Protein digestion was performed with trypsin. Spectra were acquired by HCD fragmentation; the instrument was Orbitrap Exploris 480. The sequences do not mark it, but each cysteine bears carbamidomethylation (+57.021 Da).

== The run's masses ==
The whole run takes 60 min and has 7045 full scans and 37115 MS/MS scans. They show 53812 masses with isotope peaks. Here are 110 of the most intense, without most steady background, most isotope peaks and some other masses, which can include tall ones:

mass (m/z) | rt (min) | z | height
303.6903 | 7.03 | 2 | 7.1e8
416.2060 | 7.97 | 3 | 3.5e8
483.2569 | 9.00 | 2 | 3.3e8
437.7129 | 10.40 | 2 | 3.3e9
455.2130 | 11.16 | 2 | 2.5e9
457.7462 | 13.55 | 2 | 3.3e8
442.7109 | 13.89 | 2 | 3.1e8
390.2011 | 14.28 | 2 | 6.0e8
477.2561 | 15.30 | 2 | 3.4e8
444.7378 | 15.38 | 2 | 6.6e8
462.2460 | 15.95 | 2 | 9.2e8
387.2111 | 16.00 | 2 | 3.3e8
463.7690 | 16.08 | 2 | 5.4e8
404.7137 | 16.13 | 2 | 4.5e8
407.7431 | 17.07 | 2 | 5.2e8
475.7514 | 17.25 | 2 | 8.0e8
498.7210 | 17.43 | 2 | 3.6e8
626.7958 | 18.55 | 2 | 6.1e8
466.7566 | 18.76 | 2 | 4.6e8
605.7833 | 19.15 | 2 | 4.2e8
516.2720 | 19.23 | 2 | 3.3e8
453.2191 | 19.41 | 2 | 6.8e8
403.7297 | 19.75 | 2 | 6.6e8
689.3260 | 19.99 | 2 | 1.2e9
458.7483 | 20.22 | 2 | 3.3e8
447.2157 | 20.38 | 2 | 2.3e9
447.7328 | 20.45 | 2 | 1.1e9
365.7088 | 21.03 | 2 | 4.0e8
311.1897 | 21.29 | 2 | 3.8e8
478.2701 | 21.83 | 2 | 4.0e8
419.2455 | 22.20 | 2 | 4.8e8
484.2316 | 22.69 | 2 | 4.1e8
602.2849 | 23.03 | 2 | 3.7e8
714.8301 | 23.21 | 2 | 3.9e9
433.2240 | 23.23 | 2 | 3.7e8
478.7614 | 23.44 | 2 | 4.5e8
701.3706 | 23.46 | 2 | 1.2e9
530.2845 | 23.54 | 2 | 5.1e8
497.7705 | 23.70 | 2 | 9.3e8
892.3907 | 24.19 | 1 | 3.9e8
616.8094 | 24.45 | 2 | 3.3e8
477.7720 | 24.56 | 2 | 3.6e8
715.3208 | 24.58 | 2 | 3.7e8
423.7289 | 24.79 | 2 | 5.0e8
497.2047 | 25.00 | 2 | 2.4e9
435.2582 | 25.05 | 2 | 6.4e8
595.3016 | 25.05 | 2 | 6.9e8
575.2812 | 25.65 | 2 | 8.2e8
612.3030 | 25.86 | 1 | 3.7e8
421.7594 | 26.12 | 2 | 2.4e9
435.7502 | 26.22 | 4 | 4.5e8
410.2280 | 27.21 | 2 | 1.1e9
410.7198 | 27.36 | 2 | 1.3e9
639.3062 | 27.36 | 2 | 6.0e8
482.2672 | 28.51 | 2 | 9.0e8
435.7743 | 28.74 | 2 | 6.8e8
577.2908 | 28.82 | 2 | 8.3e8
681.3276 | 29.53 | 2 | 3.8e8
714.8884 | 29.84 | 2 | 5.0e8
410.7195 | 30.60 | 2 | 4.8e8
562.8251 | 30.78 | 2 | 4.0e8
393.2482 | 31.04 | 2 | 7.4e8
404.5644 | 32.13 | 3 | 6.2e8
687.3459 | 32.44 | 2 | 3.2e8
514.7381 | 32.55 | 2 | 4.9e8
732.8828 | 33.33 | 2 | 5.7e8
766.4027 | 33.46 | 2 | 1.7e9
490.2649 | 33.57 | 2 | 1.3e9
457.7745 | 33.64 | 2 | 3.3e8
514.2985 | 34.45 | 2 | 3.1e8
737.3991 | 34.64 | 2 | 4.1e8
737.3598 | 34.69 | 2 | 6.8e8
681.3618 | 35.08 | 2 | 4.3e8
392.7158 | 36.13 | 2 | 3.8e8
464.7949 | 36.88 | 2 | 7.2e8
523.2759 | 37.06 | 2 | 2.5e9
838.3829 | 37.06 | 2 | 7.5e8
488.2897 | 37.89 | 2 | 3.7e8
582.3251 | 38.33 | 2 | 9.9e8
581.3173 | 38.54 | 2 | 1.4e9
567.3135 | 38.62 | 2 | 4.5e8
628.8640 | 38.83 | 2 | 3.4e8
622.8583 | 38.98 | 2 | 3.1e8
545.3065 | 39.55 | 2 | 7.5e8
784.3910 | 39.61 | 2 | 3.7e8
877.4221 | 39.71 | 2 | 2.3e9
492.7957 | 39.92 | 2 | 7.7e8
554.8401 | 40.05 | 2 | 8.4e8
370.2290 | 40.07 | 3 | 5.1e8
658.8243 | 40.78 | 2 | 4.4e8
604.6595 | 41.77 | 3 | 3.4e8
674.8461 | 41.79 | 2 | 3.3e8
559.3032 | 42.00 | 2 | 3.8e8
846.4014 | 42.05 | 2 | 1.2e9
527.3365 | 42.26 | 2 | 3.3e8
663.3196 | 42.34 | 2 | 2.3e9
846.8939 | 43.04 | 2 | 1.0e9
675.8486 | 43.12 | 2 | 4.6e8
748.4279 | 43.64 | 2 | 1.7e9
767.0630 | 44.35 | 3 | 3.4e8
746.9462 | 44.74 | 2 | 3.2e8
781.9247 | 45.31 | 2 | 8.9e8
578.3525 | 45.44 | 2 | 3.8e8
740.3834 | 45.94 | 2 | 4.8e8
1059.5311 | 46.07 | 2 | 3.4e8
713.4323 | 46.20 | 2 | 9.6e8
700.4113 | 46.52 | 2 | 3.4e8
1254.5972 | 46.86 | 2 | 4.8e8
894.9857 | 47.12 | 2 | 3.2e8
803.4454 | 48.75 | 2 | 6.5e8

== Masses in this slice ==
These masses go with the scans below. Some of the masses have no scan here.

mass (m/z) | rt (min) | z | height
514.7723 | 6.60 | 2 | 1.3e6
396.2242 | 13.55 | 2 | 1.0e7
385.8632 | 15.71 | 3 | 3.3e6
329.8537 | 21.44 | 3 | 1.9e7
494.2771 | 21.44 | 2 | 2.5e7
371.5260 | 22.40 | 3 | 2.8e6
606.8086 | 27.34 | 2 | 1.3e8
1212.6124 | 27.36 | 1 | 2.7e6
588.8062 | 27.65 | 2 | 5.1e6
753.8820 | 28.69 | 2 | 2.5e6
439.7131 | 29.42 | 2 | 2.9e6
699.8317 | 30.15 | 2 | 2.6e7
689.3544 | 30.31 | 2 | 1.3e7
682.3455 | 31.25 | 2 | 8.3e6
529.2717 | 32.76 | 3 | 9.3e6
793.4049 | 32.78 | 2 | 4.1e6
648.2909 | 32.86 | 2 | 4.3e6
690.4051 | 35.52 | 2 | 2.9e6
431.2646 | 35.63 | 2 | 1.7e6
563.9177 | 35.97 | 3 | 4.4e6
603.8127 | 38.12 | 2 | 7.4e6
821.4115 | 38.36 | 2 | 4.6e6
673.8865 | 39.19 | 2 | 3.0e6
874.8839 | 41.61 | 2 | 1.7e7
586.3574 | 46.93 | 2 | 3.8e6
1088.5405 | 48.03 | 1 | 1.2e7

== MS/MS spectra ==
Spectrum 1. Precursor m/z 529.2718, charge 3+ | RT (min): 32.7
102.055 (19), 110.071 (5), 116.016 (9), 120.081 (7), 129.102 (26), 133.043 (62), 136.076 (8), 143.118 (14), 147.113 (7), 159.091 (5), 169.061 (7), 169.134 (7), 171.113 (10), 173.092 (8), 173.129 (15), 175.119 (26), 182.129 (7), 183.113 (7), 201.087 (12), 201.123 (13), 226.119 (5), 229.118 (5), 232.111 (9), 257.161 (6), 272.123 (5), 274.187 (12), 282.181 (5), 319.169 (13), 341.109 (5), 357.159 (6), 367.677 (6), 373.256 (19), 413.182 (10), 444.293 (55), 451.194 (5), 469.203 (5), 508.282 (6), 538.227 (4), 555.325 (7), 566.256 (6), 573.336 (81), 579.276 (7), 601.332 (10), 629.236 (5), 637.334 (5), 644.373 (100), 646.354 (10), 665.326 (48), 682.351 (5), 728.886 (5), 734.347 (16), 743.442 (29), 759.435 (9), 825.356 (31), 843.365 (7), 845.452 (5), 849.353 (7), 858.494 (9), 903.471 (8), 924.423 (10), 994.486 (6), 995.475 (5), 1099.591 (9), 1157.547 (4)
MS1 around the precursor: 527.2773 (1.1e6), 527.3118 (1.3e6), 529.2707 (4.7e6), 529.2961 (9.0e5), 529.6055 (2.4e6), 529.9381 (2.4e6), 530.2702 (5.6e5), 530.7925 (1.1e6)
Fragment ions:
- y1 +R, 175.119
- y2 +V, 274.187
- y3 +V, 373.256
- y4 +A, 444.293
- y5 +E, 573.336
- y6 +A, 644.373
- y7 +V, 743.442
- y8 +C, 903.471
- y10 +PV, 1099.591
- y14++, 728.886
- b8, 843.365
- y2-NH3, 257.161
- y5-H2O, 555.325
- b2-H2O, 169.061
- b4-H2O, 341.109
- b5-H2O, 469.203
- b6-H2O, 566.256
- b7-H2O, 665.326
- b8-H2O, 825.356
- b8-H2O++, 413.182
- b9-H2O, 924.423
- a1, 102.055
- internal VA-CO, 143.118
- internal VA, 171.113
- internal AE-CO, 173.092
- internal AE, 201.087
- internal AEA, 272.123
- internal PVC, 357.159
- immonium C(cam), 133.043
First choice: EGGDKPVCVAEAVVR
Posterior probability: 99%

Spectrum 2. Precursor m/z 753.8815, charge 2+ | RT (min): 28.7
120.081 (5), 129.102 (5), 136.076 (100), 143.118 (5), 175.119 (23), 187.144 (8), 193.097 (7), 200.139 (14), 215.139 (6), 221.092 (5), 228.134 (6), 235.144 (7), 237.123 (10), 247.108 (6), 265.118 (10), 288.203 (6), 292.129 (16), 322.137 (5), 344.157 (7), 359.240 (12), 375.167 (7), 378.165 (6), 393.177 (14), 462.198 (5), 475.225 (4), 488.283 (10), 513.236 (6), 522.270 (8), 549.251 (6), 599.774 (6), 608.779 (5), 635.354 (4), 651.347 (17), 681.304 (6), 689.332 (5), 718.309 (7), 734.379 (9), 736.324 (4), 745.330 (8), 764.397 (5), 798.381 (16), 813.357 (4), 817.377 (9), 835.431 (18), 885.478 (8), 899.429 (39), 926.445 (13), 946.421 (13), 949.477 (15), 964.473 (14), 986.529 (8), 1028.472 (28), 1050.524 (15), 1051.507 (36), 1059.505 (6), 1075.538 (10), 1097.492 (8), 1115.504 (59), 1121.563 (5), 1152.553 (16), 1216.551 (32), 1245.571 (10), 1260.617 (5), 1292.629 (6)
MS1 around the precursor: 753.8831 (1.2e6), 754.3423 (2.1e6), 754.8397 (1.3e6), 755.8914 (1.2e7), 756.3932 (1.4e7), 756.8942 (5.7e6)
Fragment ions:
- y1 +R, 175.119
- y4 +SLM(ox), 522.270
- y5 +L, 635.354
- y6 +E, 764.397
- y8 +GQ, 949.477
- y9 +T, 1050.524
- y10 +A, 1121.563
- y12 +GN, 1292.629
- b2 +IT, 215.139
- y8-CH4SO, 885.478
- y9-CH4SO, 986.529
- a2, 187.144
First choice: ITGNATGQELSLM(ox)R
Posterior probability: 90%

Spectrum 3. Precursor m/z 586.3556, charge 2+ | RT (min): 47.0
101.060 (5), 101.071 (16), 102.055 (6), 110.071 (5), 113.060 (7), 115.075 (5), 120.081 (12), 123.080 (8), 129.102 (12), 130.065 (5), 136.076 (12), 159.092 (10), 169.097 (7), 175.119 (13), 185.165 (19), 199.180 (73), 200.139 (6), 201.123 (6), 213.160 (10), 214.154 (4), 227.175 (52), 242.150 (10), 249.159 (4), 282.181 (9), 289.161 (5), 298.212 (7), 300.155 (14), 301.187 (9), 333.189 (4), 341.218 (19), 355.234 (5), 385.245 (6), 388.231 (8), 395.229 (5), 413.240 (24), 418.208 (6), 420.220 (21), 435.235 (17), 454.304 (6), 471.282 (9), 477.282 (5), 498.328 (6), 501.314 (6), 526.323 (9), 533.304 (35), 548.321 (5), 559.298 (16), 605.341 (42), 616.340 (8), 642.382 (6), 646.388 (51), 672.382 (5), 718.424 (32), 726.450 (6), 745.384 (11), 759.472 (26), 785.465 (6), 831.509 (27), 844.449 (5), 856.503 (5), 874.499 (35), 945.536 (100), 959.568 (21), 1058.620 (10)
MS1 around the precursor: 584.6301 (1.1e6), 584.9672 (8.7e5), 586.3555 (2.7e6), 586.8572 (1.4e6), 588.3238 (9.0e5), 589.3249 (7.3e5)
Fragment ions:
- y1 +R, 175.119
- y3 +AS, 333.189
- y4 +S, 420.220
- y5 +I, 533.304
- y6 +L, 646.388
- y7 +I, 759.472
- y8 +D, 874.499
- y9 +A, 945.536
- y10 +L, 1058.620
- b2 +LL, 227.175
- b3 +A, 298.212
- b4 +D, 413.240
- b5 +I, 526.323
- b4-H2O, 395.229
- a2, 199.180
- a4, 385.245
- a5, 498.328
- internal IS, 201.123
- internal LAD, 300.155
First choice: LLADILISASR
Posterior probability: 99%
Probably mixed in: VLQLLGLPYR/2 at m/z 586.36, with b2 213.160, b3 341.218, y3 435.235, b4 454.304, y4 548.321, y5 605.341, y6 718.424, y7 831.509, y8 959.568

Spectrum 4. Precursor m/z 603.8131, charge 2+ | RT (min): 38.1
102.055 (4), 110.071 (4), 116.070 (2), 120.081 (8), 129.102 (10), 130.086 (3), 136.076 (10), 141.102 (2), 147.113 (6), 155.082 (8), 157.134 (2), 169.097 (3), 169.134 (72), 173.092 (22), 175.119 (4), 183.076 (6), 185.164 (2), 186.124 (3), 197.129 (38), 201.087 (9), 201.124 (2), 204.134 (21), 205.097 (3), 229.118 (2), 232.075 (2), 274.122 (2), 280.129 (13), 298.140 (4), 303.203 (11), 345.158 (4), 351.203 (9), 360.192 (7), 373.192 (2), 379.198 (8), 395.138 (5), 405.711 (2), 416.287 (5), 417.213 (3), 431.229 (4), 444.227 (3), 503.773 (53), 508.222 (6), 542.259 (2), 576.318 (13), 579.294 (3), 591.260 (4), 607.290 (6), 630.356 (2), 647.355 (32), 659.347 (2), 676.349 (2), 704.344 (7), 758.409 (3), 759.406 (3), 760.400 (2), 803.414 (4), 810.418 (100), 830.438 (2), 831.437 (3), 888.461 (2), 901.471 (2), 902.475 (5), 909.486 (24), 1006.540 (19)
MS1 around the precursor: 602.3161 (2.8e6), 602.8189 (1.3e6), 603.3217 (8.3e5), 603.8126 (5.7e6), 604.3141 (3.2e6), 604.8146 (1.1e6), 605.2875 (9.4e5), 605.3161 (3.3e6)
Fragment ions:
- y1 +K, 147.113
- y2 +G, 204.134
- y3 +V, 303.203
- y4 +L, 416.287
- y5 +C, 576.318
- y6 +A, 647.355
- y7 +Y, 810.418
- y7++, 405.711
- y8 +V, 909.486
- y9 +P, 1006.540
- y9++, 503.773
- b2 +EA, 201.087
- b3 +P, 298.140
- y1-H2O, 129.102
- y1-NH3, 130.086
- y2-H2O, 186.124
- b2-H2O, 183.076
- b3-H2O, 280.129
- b4-H2O, 379.198
- b5-H2O, 542.259
- a1, 102.055
- a2, 173.092
- internal AP-CO, 141.102
- internal AP, 169.097
- internal PV-CO, 169.134
- internal PV, 197.129
- internal AC, 232.075
- internal CL, 274.122
- internal ACL, 345.158
- internal PVY, 360.192
- internal CLV, 373.192
- internal YAC, 395.138
- internal APVY, 431.229
- internal ACLV, 444.227
- internal YACL, 508.222
- internal PVYAC, 591.260
- internal PVYACL, 704.344
- immonium Y, 136.076
First choice: EAPVYACLVGK
Posterior probability: 99%

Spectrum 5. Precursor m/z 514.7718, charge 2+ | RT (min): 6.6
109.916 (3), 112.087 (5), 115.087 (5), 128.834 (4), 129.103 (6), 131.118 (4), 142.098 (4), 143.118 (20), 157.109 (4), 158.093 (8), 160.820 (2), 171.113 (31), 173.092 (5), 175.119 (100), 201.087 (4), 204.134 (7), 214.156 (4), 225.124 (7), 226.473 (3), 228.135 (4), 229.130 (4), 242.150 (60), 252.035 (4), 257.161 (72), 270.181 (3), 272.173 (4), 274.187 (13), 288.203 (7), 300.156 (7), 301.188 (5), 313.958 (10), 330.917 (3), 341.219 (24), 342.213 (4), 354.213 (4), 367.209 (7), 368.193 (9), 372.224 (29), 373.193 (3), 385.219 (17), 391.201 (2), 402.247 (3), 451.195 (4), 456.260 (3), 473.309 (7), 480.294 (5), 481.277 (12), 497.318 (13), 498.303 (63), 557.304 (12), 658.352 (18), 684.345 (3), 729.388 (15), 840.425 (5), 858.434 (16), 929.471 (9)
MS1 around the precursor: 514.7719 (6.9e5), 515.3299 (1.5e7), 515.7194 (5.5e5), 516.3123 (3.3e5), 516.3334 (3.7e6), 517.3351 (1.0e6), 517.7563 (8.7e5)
Fragment ions:
- y2 +GK, 204.134
- y4 +PA, 372.224
- y6 +GQ, 557.304
- y7 +T, 658.352
- y8 +A, 729.388
- y9 +E, 858.434
- y10 +A, 929.471
- b2 +VA, 171.113
- b3 +E, 300.156
- y1-H2O, 129.103
- y3-H2O, 257.161
- y4-H2O, 354.213
- y9-H2O, 840.425
- a2, 143.118
First choice: VAEATGQPAGK
Posterior probability: 99%

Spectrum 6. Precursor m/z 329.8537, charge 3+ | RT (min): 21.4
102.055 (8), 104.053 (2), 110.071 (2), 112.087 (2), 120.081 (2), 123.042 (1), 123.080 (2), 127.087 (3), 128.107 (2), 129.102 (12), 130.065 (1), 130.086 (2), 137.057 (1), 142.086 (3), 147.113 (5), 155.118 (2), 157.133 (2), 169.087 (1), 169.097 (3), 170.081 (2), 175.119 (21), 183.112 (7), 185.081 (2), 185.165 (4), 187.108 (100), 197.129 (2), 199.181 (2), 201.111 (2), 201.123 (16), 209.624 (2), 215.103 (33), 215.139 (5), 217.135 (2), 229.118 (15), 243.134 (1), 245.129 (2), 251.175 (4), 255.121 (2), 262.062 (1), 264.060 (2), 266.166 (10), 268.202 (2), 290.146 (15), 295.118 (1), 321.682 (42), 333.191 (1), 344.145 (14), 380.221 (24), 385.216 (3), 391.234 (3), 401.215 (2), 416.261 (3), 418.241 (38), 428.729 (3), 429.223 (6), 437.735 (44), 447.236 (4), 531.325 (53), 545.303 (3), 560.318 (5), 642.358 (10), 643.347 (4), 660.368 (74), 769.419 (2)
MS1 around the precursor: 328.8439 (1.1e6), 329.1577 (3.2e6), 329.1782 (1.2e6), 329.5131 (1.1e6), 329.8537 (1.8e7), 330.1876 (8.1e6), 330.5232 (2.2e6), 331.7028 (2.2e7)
Fragment ions:
- y1 +R, 175.119
- y2 +D, 290.146
- y3 +K, 418.241
- y3++, 209.624
- y4 +I, 531.325
- y4++, 266.166
- y5 +E, 660.368
- y6++ +V, 380.221
- y7++ +D, 437.735
- b2 +LD, 229.118
- y3-NH3, 401.215
- y3-NH3++, 201.111
- y5-H2O, 642.358
- y5-NH3, 643.347
- y5-H2O++, 321.682
- y7-H2O++, 428.729
- y7-NH3++, 429.223
- a2, 201.123
- internal DV-CO, 187.108
- internal DV, 215.103
- internal EI-CO, 215.139
- internal EI, 243.134
- internal DVE, 344.145
- immonium E, 102.055
- immonium R-NH3, 112.087
First choice: LDVEIKDR
Posterior probability: 99%

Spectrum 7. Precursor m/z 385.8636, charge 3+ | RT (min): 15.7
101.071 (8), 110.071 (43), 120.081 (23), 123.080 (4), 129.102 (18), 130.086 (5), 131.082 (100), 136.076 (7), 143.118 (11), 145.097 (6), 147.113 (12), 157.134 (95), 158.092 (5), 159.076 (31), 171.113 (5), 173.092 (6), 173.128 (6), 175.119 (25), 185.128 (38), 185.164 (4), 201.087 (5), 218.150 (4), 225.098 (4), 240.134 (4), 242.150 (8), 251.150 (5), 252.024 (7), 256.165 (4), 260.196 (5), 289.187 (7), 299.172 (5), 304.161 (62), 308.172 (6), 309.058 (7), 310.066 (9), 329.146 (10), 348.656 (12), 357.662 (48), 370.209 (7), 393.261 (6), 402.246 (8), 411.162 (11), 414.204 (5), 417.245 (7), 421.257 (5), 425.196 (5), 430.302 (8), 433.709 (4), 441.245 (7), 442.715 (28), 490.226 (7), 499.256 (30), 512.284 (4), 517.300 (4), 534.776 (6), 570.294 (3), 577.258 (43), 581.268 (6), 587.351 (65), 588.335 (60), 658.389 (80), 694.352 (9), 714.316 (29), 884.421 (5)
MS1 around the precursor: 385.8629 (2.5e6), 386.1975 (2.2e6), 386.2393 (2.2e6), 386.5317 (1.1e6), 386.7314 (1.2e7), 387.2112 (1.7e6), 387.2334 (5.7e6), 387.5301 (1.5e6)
Fragment ions:
- y1 +R, 175.119
- y2 +E, 304.161
- y4 +AD, 490.226
- y5 +S, 577.258
- y6 +H, 714.316
- y6++, 357.662
- y7++ +I, 414.204
- y8 +G, 884.421
- y8++, 442.715
- y9++ +L, 499.256
- y10++ +A, 534.776
- b2 +SA, 159.076
- y1-NH3, 158.092
- y6-H2O++, 348.656
- y8-H2O++, 433.709
- a2, 131.082
- internal LG-CO, 143.118
- internal AL-CO, 157.134
- internal LG, 171.113
- internal AL, 185.128
- internal HS, 225.098
- internal ALG, 242.150
- internal IH, 251.150
- internal GIH, 308.172
- internal HSAD, 411.162
- internal LGIH, 421.257
- immonium H, 110.071
First choice: SALGIHSADER
Posterior probability: 99%

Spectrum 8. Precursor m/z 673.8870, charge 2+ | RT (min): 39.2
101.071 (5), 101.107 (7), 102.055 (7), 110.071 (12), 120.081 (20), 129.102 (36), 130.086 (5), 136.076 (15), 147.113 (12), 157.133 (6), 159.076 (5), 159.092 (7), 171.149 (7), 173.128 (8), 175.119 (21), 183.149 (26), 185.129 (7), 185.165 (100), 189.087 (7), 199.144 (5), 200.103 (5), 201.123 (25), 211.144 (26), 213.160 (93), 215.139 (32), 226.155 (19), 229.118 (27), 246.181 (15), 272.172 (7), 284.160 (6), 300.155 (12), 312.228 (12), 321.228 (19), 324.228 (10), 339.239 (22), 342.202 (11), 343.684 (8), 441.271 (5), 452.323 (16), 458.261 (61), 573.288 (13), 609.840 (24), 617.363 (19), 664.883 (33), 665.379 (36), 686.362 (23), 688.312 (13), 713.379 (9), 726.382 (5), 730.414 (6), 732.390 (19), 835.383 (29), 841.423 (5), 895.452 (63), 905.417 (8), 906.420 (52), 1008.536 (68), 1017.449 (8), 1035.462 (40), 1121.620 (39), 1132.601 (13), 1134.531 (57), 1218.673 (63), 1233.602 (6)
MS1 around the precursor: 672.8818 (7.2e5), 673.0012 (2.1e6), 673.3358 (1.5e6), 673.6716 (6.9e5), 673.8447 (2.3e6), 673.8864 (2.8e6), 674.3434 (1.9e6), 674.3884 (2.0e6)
Fragment ions:
- y1 +R, 175.119
- y5, 617.363
- y6 +D, 732.390
- y7 +Y, 895.452
- y8 +I, 1008.536
- y9 +I, 1121.620
- y10 +P, 1218.673
- y10++, 609.840
- b2 +KP, 226.155
- b3 +I, 339.239
- b4 +I, 452.323
- b6 +YD, 730.414
- b3-H2O, 321.228
- a1, 101.107
- p-H2O++, 664.883
- p-NH3++, 665.379
- internal PII, 324.228
- immonium E, 102.055
- immonium Y, 136.076
First choice: KPIIYDVETLR
Posterior probability: 99%
Probably mixed in: IVVEAFDDPDVK/2 at m/z 673.85, with y1 147.113, b2 213.160, y2 246.181, b3 312.228, b4 441.271, y4 458.261, y5 573.288, y6 688.312, y7 835.383, y8 906.420, y9 1035.462, y10 1134.531, y11 1233.602

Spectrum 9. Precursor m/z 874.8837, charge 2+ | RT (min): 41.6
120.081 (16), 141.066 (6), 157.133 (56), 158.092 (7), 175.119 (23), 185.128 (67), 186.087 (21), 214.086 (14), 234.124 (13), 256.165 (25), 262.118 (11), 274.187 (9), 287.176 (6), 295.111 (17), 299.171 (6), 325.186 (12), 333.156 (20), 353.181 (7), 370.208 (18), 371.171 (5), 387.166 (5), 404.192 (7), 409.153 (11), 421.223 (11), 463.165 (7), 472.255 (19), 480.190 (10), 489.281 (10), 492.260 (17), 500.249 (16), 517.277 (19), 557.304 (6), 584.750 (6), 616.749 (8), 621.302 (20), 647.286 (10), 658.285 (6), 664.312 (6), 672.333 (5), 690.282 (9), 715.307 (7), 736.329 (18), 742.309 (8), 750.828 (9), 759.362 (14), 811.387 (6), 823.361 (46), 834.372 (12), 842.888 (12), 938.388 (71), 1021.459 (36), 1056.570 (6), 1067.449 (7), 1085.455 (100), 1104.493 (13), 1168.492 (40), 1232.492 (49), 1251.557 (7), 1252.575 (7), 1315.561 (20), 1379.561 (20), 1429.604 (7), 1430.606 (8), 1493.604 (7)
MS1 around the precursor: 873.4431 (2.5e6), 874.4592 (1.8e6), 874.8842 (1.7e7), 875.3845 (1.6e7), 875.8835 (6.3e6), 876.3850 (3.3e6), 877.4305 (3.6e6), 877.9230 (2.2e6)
Fragment ions:
- y1 +R, 175.119
- y2 +V, 274.187
- y3 +M(ox), 421.223
- y4 +A, 492.260
- y5 +E, 621.302
- y6 +D, 736.329
- y7 +S, 823.361
- y8 +D, 938.388
- y9 +F, 1085.455
- y10 +M(ox), 1232.492
- y10++, 616.749
- y11 +F, 1379.561
- y11++, 690.282
- y12 +N, 1493.604
- b2 +AL, 185.128
- b3 +A, 256.165
- b4 +N, 370.208
- b5 +F, 517.277
- b6 +M(ox), 664.312
- b7 +F, 811.387
- y1-NH3, 158.092
- y3-NH3, 404.192
- y5-CH4SO, 557.304
- y6-CH4SO, 672.333
- y7-CH4SO, 759.362
- y9-CH4SO, 1021.459
- y9-H2O, 1067.449
- y10-CH4SO, 1168.492
- y10-CH4SO++, 584.750
- y11-CH4SO, 1315.561
- y11-CH4SO++, 658.285
- y12-CH4SO, 1429.604
- b4-NH3, 353.181
- b5-NH3, 500.249
- b6-NH3, 647.286
- a2, 157.133
- a5, 489.281
- p-CH4SO++, 842.888
- internal AN, 186.087
- internal NF-CO, 234.124
- internal NF, 262.118
- internal FM(ox), 295.111
- internal LAN, 299.171
- internal ANF, 333.156
- internal NFM(ox), 409.153
- internal ANFM(ox), 480.190
- immonium F, 120.081
- y12-CH4SO M+1, 1430.606
First choice: ALANFM(ox)FDSDEAM(ox)VR
Posterior probability: 99%

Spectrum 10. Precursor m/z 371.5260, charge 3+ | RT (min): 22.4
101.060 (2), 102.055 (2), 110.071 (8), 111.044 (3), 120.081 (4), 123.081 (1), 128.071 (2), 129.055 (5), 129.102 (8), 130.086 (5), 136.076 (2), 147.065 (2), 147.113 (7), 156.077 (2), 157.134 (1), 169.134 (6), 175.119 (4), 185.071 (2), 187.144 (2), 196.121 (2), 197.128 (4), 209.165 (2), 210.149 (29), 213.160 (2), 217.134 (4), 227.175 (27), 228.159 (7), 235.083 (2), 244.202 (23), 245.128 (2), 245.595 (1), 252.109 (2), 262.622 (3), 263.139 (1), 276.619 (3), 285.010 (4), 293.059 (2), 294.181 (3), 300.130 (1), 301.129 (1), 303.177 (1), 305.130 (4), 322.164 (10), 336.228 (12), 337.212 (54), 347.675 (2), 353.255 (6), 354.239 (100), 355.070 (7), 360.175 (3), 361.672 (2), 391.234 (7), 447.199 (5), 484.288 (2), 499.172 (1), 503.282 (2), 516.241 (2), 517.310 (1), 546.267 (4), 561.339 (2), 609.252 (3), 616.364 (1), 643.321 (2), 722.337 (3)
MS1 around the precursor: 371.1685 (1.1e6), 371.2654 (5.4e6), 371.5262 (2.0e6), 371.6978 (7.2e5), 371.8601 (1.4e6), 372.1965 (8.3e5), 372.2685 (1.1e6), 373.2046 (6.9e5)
Fragment ions:
- y1 +K, 147.113
- y2 +F, 294.181
- y3 +P, 391.234
- y3++, 196.121
- y5 +GL, 561.339
- b2 +NH, 252.109
- b4++ +YH, 276.619
- b5 +G, 609.252
- b5++, 305.130
- b6 +L, 722.337
- b6++, 361.672
- y1-H2O, 129.102
- y1-NH3, 130.086
- b2-NH3, 235.083
- immonium H, 110.071
- immonium F, 120.081
- immonium Y, 136.076
First choice: NHYHGLPFK
Posterior probability: 90%

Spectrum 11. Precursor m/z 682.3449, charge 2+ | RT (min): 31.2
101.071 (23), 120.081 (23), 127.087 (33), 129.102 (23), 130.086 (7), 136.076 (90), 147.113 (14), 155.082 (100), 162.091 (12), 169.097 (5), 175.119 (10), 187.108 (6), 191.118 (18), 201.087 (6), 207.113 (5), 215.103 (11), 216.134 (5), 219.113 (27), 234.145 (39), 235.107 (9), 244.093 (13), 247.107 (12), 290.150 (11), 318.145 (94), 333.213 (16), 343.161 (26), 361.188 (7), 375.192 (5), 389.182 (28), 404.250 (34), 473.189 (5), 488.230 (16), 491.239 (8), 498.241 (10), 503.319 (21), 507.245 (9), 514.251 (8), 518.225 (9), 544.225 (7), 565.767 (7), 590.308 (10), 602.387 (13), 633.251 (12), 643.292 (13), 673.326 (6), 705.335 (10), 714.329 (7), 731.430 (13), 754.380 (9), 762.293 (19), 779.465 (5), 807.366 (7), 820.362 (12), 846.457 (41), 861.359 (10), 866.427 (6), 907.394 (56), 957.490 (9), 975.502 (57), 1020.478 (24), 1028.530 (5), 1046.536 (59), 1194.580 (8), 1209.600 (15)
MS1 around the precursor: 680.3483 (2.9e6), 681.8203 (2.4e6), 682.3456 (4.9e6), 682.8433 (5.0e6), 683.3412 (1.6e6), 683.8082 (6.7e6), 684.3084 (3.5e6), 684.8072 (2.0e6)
Fragment ions:
- y1 +K, 147.113
- y2 +S, 234.145
- y3 +V, 333.213
- y4 +A, 404.250
- y5 +V, 503.319
- y6 +V, 602.387
- y7 +E, 731.430
- y8 +D, 846.457
- y9 +E, 975.502
- y10 +A, 1046.536
- y11 +Y, 1209.600
- b2 +(+26)-AG, 155.082
- b3 +Y, 318.145
- b4 +A, 389.182
- b5 +E, 518.225
- b6 +D, 633.251
- b7 +E, 762.293
- b8 +V, 861.359
- y1-H2O, 129.102
- y1-NH3, 130.086
- y2-H2O, 216.134
- y9-H2O, 957.490
- y10-H2O, 1028.530
- a2, 127.087
- a3, 290.150
- a4, 361.188
- internal VS-H2O, 169.097
- internal VS, 187.108
- internal AE, 201.087
- internal YA-CO, 207.113
- internal YA, 235.107
- internal EDEV, 473.189
- immonium Y, 136.076
First choice: (+26)-AGYAEDEVVAVSK
Posterior probability: 90%

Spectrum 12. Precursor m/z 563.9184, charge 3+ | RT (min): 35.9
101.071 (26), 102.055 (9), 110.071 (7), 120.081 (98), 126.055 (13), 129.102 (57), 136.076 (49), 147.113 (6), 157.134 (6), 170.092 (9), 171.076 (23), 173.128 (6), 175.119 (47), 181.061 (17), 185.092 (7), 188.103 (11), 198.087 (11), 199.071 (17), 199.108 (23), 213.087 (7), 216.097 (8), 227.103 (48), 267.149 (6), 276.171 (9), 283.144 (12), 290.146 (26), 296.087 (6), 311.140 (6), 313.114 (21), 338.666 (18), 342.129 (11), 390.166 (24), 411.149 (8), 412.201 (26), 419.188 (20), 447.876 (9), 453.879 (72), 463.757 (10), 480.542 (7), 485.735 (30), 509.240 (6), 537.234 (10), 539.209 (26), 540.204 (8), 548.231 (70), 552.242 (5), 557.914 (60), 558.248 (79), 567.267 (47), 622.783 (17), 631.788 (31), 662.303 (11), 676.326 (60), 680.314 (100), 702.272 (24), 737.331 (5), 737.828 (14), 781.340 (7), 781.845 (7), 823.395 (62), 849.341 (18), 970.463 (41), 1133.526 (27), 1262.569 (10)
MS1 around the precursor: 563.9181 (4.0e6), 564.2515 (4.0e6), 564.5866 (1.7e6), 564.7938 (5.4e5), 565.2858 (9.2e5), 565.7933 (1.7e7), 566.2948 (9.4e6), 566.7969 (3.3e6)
Fragment ions:
- y1 +R, 175.119
- y2 +D, 290.146
- y3 +E, 419.188
- y4 +E, 548.231
- y5 +K, 676.326
- y5++, 338.666
- y6 +F, 823.395
- y6++, 412.201
- y7 +F, 970.463
- y7++, 485.735
- y8 +Y, 1133.526
- y8++, 567.267
- y9 +E, 1262.569
- y9++, 631.788
- y10++ +P, 680.314
- y10+++, 453.879
- y11++ +D, 737.828
- y12++ +S, 781.340
- b2 +QS, 216.097
- y9-H2O++, 622.783
- b2-H2O, 198.087
- b2-NH3, 199.071
- b3-H2O, 313.114
- b4-NH3, 411.149
- b5-H2O, 539.209
- b6-H2O, 702.272
- b7-H2O, 849.341
- a1, 101.071
- a2, 188.103
- p-H2O+++, 557.914
- internal DP-CO, 185.092
- internal PE-CO, 199.108
- internal DP, 213.087
- internal PE, 227.103
- internal FK, 276.171
- internal YF-CO, 283.144
- internal YF, 311.140
- internal DPE, 342.129
- internal PEY, 390.166
- internal PEYF, 537.234
- immonium E, 102.055
- immonium F, 120.081
- immonium Y, 136.076
- p-H2O+++ M+1, 558.248
- y12++ M+1, 781.845
First choice: QSDPEYFFKEEDR
Posterior probability: 99%

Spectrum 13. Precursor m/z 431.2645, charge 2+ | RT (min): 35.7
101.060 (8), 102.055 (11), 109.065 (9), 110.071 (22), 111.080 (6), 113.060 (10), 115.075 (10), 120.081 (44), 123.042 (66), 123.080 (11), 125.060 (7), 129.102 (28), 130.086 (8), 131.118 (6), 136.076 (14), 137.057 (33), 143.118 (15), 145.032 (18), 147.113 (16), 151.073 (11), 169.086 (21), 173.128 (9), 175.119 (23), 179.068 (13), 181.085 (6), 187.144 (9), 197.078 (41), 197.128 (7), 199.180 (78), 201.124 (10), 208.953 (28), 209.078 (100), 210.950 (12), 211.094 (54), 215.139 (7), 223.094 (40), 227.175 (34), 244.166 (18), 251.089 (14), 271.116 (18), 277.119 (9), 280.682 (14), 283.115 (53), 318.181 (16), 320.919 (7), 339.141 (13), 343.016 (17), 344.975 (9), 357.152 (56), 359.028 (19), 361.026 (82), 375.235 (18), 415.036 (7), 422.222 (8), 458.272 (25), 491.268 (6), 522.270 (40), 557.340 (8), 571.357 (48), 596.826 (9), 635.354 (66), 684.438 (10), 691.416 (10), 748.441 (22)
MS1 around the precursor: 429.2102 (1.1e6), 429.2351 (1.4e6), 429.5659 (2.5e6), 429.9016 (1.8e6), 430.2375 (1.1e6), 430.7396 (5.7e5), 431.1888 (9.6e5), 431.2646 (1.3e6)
Fragment ions:
- y1 +R, 175.119
- y3 +SL, 375.235
- y4 +M(ox), 522.270
- y5 +I, 635.354
- y5++, 318.181
- y6 +L, 748.441
- b2 +LL, 227.175
- y4-CH4SO, 458.272
- y5-CH4SO, 571.357
- y6-CH4SO, 684.438
- a2, 199.180
First choice: LLIM(ox)SLR
Posterior probability: 98%

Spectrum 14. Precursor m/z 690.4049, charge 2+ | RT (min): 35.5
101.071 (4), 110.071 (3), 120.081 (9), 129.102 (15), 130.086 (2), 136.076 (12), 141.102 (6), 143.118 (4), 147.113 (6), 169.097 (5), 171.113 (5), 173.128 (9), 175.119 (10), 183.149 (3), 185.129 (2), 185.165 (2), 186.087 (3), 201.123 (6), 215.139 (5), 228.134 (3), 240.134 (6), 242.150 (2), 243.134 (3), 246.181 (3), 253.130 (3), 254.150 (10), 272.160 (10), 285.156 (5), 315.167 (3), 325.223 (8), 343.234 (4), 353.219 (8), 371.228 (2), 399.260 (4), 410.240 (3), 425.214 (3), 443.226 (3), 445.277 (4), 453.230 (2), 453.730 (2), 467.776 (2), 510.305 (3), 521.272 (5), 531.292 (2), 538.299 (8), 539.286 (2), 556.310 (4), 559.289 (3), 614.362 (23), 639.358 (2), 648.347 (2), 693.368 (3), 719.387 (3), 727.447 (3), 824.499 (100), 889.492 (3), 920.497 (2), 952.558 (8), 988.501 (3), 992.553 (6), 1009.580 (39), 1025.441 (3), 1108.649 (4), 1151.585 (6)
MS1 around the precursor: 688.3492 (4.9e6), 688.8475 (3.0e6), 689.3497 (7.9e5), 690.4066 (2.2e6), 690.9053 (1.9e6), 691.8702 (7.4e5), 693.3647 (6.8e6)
Fragment ions:
- y1 +R, 175.119
- y6, 614.362
- y7 +L, 727.447
- y8 +P, 824.499
- y9 +Q, 952.558
- y10 +G, 1009.580
- y11 +V, 1108.649
- b2 +IG, 171.113
- b3 +T, 272.160
- b4 +V, 371.228
- b6 +GQ, 556.310
- y9-H2O++, 467.776
- y10-NH3, 992.553
- b3-H2O, 254.150
- b4-H2O, 353.219
- b5-H2O, 410.240
- b6-H2O, 538.299
- b6-NH3, 539.286
- a2, 143.118
- a4, 343.234
- internal TV-CO, 173.128
- internal GQ, 186.087
- internal TV, 201.123
- internal VGQ, 285.156
- internal GTVG, 315.167
- immonium Q, 101.071
First choice: IGTVGQPLPGSVVR
Posterior probability: 99%

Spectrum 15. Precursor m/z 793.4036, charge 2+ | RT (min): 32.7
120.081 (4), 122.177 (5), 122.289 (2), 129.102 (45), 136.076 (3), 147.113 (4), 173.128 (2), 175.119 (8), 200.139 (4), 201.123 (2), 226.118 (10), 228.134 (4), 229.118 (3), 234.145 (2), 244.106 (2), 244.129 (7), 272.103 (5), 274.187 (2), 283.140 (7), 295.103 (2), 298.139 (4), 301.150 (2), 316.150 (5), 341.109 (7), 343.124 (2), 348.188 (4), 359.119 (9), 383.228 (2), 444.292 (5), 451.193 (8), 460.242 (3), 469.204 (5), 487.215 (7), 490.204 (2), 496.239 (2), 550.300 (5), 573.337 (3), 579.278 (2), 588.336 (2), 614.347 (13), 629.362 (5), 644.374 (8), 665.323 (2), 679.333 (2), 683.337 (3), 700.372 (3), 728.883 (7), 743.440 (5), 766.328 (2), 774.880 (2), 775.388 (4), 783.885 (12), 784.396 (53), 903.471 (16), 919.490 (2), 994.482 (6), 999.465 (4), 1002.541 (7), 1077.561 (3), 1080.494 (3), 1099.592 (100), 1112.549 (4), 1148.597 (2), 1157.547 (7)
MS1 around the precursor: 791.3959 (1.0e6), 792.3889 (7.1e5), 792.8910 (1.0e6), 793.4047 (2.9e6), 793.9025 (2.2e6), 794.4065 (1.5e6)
The same neutral mass as scan 1, at another charge and at about the same time. Recurring here: that scan's y2, y4, y5, y6, y7, y8, y10 and y14++.
Fragment ions:
- y1 +R, 175.119
- y2 +V, 274.187
- y4 +AV, 444.292
- y5 +E, 573.337
- y6 +A, 644.374
- y7 +V, 743.440
- y8 +C, 903.471
- y9 +V, 1002.541
- y10 +P, 1099.592
- y10++, 550.300
- y11++ +K, 614.347
- y13++ +GD, 700.372
- y14++ +G, 728.883
- b4, 359.119
- b5 +K, 487.215
- b7 +PV, 683.337
- b4-H2O, 341.109
- b5-H2O, 469.204
- b7-H2O, 665.323
- p-H2O++, 784.396
- internal DK, 244.129
- internal GDK, 301.150
First choice: EGGDKPVCVAEAVVR
Posterior probability: 99%

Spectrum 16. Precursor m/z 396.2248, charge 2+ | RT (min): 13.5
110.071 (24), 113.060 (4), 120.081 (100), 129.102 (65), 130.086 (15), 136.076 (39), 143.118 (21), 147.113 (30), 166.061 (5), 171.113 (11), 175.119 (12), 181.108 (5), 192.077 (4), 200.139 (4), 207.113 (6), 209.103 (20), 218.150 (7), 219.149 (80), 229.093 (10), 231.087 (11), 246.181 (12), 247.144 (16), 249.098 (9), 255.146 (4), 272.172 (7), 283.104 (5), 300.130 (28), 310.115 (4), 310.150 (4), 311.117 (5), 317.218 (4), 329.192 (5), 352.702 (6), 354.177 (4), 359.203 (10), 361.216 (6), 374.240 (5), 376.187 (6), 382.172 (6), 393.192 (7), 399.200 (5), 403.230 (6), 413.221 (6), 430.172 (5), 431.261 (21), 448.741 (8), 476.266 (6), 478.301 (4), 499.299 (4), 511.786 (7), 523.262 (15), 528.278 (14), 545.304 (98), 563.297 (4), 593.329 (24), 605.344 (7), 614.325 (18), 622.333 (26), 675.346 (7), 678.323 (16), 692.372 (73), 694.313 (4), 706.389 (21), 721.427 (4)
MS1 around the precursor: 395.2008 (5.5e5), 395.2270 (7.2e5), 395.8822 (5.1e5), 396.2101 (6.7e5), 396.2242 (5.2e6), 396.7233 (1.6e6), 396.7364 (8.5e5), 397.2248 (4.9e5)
Fragment ions:
- y1 +K, 147.113
- y2 +V, 246.181
- y3 +A, 317.218
- y4 +G, 374.240
- y5 +G, 431.261
- y6 +N, 545.304
- y7 +F, 692.372
- b2 +VF, 247.144
- y1-H2O, 129.102
- y1-NH3, 130.086
- y6-NH3, 528.278
- y7-NH3, 675.346
- a2, 219.149
- internal AV-CO, 143.118
- internal AV, 171.113
- internal NGG, 229.093
- internal NGGA, 300.130
- immonium F, 120.081
First choice: VFNGGAVK
Posterior probability: 99%

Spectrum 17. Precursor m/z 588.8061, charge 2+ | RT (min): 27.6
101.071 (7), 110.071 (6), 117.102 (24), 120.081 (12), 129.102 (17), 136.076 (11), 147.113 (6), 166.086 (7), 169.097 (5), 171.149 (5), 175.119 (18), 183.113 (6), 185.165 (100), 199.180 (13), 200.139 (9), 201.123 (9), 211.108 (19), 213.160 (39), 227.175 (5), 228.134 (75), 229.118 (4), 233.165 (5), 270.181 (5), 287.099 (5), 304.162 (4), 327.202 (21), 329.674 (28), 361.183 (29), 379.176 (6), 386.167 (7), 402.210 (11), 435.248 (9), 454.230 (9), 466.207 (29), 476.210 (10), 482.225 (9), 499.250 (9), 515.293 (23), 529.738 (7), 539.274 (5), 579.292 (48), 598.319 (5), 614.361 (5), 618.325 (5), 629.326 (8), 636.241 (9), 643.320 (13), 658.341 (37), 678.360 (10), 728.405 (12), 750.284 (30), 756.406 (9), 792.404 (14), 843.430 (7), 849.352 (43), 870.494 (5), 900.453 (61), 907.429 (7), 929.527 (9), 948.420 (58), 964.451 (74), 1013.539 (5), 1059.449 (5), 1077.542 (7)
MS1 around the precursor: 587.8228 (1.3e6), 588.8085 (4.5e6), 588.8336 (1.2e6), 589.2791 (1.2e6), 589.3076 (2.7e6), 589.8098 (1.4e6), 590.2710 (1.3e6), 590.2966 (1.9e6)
Fragment ions:
- y1 +R, 175.119
- y3 +GM(ox), 379.176
- y4 +S, 466.207
- y5 +I, 579.292
- y6 +V, 678.360
- y7 +N, 792.404
- y8 +D, 907.429
- y9 +G, 964.451
- y10 +L, 1077.542
- y10++, 539.274
- b2 +VL, 213.160
- b3 +G, 270.181
- b5 +DN, 499.250
- b6 +V, 598.319
- y4-CH4SO, 402.210
- y5-CH4SO, 515.293
- y6-CH4SO, 614.361
- y7-CH4SO, 728.405
- y8-CH4SO, 843.430
- y9-CH4SO, 900.453
- y10-CH4SO, 1013.539
- b5-NH3, 482.225
- a2, 185.165
- internal GDN, 287.099
- internal NVI, 327.202
- internal GDNV, 386.167
First choice: VLGDNVISGM(ox)R
Posterior probability: 99%

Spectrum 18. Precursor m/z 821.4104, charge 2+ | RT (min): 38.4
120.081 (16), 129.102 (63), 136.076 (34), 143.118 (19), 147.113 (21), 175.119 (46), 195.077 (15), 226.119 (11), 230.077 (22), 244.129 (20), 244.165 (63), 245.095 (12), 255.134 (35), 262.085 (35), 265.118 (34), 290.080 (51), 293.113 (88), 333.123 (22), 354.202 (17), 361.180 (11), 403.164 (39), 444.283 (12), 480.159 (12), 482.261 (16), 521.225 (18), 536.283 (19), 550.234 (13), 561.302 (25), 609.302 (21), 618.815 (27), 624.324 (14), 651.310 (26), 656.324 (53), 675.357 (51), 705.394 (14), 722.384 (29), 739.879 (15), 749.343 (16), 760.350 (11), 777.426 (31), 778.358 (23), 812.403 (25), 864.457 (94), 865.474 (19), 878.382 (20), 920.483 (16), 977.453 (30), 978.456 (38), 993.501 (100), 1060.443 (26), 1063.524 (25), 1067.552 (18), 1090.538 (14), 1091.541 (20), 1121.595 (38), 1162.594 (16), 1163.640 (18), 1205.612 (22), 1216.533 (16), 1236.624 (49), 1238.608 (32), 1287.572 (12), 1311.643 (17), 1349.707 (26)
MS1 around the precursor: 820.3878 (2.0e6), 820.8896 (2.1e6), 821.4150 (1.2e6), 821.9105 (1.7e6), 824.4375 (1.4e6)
Fragment ions:
- y1 +R, 175.119
- y4 +FVD, 536.283
- y7 +GAL, 777.426
- y8 +S, 864.457
- y9 +E, 993.501
- y10 +K, 1121.595
- y10++, 561.302
- y11 +D, 1236.624
- y11++, 618.815
- y12 +I, 1349.707
- y12++, 675.357
- y13++ +E, 739.879
- b2 +YE, 293.113
- b4 +ID, 521.225
- b6 +KE, 778.358
- b6-H2O, 760.350
- a2, 265.118
- p-H2O++, 812.403
- internal DK, 244.129
- immonium F, 120.081
- immonium Y, 136.076
First choice: YEIDKESGALFVDR
Posterior probability: 99%

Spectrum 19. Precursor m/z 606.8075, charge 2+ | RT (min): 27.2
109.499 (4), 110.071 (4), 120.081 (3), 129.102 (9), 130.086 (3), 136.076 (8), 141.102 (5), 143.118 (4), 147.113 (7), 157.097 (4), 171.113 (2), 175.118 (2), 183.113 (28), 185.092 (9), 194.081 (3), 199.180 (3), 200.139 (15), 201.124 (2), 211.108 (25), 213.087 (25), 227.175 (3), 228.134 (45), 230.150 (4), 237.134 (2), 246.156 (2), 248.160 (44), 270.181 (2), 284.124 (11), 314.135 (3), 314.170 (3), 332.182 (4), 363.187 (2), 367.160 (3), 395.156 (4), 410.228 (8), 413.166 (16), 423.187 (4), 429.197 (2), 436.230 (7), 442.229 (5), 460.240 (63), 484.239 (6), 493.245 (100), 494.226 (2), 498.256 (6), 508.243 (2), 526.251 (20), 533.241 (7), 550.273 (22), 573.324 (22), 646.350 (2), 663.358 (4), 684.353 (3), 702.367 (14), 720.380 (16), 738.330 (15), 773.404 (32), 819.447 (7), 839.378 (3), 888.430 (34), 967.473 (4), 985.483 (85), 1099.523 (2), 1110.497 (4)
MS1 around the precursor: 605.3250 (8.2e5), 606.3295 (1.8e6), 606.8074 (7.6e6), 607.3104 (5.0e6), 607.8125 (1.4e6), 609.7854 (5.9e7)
Fragment ions:
- y1 +K, 147.113
- y2 +T, 248.160
- y3 +D, 363.187
- y4 +P, 460.240
- y5 +L, 573.324
- y6 +E, 702.367
- y7 +A, 773.404
- y8 +D, 888.430
- y9 +P, 985.483
- y9++, 493.245
- y10 +N, 1099.523
- b2 +LN, 228.134
- y1-H2O, 129.102
- y1-NH3, 130.086
- y2-H2O, 230.150
- y4-H2O, 442.229
- y6-H2O, 684.353
- y9-H2O, 967.473
- y9-H2O++, 484.239
- b2-NH3, 211.108
- b4-NH3, 423.187
- b5-NH3, 494.226
- a2, 200.139
- internal PD-CO, 185.092
- internal PD, 213.087
- internal PDA, 284.124
- internal PDT, 314.135
- internal AEL, 314.170
- internal PDAE, 413.166
- internal DAEL, 429.197
- internal PDAEL, 526.251
First choice: LNPDAELPDTK
Posterior probability: 99%

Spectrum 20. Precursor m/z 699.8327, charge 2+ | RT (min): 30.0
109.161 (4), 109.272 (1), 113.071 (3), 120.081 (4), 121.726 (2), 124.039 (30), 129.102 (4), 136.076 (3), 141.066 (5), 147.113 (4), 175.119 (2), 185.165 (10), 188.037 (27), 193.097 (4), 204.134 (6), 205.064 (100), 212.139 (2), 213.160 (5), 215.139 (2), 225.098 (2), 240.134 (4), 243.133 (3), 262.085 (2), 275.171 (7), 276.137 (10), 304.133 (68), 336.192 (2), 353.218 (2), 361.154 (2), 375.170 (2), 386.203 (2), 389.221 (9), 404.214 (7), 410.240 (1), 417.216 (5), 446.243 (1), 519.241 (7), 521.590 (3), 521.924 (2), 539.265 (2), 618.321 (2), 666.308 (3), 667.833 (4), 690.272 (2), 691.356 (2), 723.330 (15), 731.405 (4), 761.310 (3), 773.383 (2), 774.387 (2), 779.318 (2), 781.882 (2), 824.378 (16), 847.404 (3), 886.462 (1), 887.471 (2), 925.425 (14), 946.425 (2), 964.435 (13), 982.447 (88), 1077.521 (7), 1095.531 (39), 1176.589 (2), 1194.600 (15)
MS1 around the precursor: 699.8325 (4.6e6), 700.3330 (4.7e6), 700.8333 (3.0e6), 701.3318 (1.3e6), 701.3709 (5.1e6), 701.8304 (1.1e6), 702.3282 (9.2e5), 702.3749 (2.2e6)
Fragment ions:
- y1 +K, 147.113
- y2 +G, 204.134
- y3 +A, 275.171
- y4 +E, 404.214
- y5 +D, 519.241
- y6 +F, 666.308
- y7 +G, 723.330
- y8 +T, 824.378
- y9 +T, 925.425
- y10 +G, 982.447
- y11 +I, 1095.531
- y12 +V, 1194.600
- b2 +GM(ox), 205.064
- b3 +V, 304.133
- b4 +I, 417.216
- y1-H2O, 129.102
- y4-H2O, 386.203
- y10-H2O, 964.435
- y11-H2O, 1077.521
- y11-H2O++, 539.265
- y12-H2O, 1176.589
- b2-CH4SO, 141.066
- b3-CH4SO, 240.134
- b4-CH4SO, 353.218
- b5-CH4SO, 410.240
- a3, 276.137
- a4, 389.221
- p-CH4SO++, 667.833
- internal VI-CO, 185.165
- internal VI, 213.160
- immonium F, 120.081
First choice: GM(ox)VIGTTGFDEAGK
Posterior probability: 99%

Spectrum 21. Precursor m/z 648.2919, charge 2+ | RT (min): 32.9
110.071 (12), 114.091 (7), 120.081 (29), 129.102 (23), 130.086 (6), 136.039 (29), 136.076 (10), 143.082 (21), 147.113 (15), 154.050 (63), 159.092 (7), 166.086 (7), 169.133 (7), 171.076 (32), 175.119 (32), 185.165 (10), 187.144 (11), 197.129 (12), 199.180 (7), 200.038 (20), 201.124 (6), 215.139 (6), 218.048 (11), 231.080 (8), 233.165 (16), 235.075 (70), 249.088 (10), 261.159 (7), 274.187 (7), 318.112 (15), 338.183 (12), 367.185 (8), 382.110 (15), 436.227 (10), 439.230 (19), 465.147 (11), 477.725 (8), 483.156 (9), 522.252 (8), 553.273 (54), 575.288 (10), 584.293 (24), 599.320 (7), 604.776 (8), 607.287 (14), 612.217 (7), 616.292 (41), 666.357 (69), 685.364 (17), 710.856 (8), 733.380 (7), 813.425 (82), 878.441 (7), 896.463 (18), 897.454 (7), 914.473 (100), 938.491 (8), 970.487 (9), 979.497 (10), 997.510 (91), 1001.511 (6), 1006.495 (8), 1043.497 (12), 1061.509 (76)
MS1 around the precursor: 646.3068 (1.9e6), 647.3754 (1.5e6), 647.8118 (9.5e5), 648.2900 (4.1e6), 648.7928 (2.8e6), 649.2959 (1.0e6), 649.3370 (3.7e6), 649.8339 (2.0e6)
Fragment ions:
- y1 +R, 175.119
- y2 +Y, 338.183
- y3 +T, 439.230
- y4 +N, 553.273
- y5 +L, 666.357
- y6 +F, 813.425
- y7 +T, 914.473
- y8 +M(ox), 1061.509
- y9++ +M(ox), 604.776
- b2 +SM(ox), 235.075
- b3 +M(ox), 382.110
- b4 +T, 483.156
- y7-H2O, 896.463
- y7-NH3, 897.454
- y8-CH4SO, 997.510
- y8-H2O, 1043.497
- y8-H2O++, 522.252
- b2-CH4SO, 171.076
- b3-CH4SO, 318.112
- b4-H2O, 465.147
- b5-H2O, 612.217
- p-CH4SO++, 616.292
- internal M(ox)T-H2O, 231.080
- internal FL-CO, 233.165
- internal M(ox)T, 249.088
- internal FL, 261.159
- immonium F, 120.081
- immonium Y, 136.076
First choice: SM(ox)M(ox)TFLNTYR
Posterior probability: 99%

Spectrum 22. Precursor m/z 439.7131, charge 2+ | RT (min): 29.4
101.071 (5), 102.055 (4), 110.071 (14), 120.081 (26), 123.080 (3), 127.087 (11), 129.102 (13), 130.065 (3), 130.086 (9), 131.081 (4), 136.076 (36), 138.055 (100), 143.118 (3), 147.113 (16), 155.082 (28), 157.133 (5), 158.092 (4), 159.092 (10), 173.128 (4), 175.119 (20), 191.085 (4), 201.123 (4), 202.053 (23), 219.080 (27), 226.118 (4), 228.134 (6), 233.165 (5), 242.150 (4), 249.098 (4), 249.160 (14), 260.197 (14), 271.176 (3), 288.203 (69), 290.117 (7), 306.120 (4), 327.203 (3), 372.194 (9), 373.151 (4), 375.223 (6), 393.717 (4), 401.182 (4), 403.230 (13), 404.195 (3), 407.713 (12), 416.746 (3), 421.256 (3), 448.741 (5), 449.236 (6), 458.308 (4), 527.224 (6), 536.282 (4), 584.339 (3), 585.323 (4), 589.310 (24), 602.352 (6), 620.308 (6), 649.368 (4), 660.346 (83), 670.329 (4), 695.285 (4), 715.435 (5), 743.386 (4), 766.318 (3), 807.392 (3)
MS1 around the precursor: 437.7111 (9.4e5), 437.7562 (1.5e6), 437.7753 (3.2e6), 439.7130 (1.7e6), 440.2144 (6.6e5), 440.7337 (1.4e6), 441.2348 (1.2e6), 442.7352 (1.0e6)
Fragment ions:
- y1 +R, 175.119
- y2 +L, 288.203
- y3 +D, 403.230
- y4 +W, 589.310
- y5 +A, 660.346
- y6++ +M(ox), 404.195
- b2 +AM(ox), 219.080
- b3 +A, 290.117
- y1-NH3, 158.092
- y2-NH3, 271.176
- y6-CH4SO, 743.386
- y6-CH4SO++, 372.194
- b2-CH4SO, 155.082
- b3-CH4SO, 226.118
- b5-CH4SO, 527.224
- a2, 191.085
- p-CH4SO++, 407.713
- internal AWD, 373.151
- immonium W, 159.092
First choice: AM(ox)AWDLR
Posterior probability: 99%

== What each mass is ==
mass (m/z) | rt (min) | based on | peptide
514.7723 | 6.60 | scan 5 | VAEATGQPAGK
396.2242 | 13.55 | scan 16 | VFNGGAVK
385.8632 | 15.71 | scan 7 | SALGIHSADER
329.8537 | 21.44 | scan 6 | LDVEIKDR
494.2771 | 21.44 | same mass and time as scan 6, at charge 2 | LDVEIKDR
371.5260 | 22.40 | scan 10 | NHYHGLPFK
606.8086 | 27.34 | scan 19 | LNPDAELPDTK
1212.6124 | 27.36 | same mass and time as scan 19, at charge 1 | LNPDAELPDTK
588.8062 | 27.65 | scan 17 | VLGDNVISGM(ox)R
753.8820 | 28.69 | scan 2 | ITGNATGQELSLM(ox)R
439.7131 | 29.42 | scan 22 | AM(ox)AWDLR
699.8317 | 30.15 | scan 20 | GM(ox)VIGTTGFDEAGK
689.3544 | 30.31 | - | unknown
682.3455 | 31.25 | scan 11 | (+26)-AGYAEDEVVAVSK
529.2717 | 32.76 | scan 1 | EGGDKPVCVAEAVVR
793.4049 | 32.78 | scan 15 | EGGDKPVCVAEAVVR
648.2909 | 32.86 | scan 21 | SM(ox)M(ox)TFLNTYR
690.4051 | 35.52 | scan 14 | IGTVGQPLPGSVVR
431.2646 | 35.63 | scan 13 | LLIM(ox)SLR
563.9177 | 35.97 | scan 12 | QSDPEYFFKEEDR
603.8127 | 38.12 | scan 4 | EAPVYACLVGK
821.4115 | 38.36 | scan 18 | YEIDKESGALFVDR
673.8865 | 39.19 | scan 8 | KPIIYDVETLR
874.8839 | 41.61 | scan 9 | ALANFM(ox)FDSDEAM(ox)VR
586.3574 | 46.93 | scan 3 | LLADILISASR
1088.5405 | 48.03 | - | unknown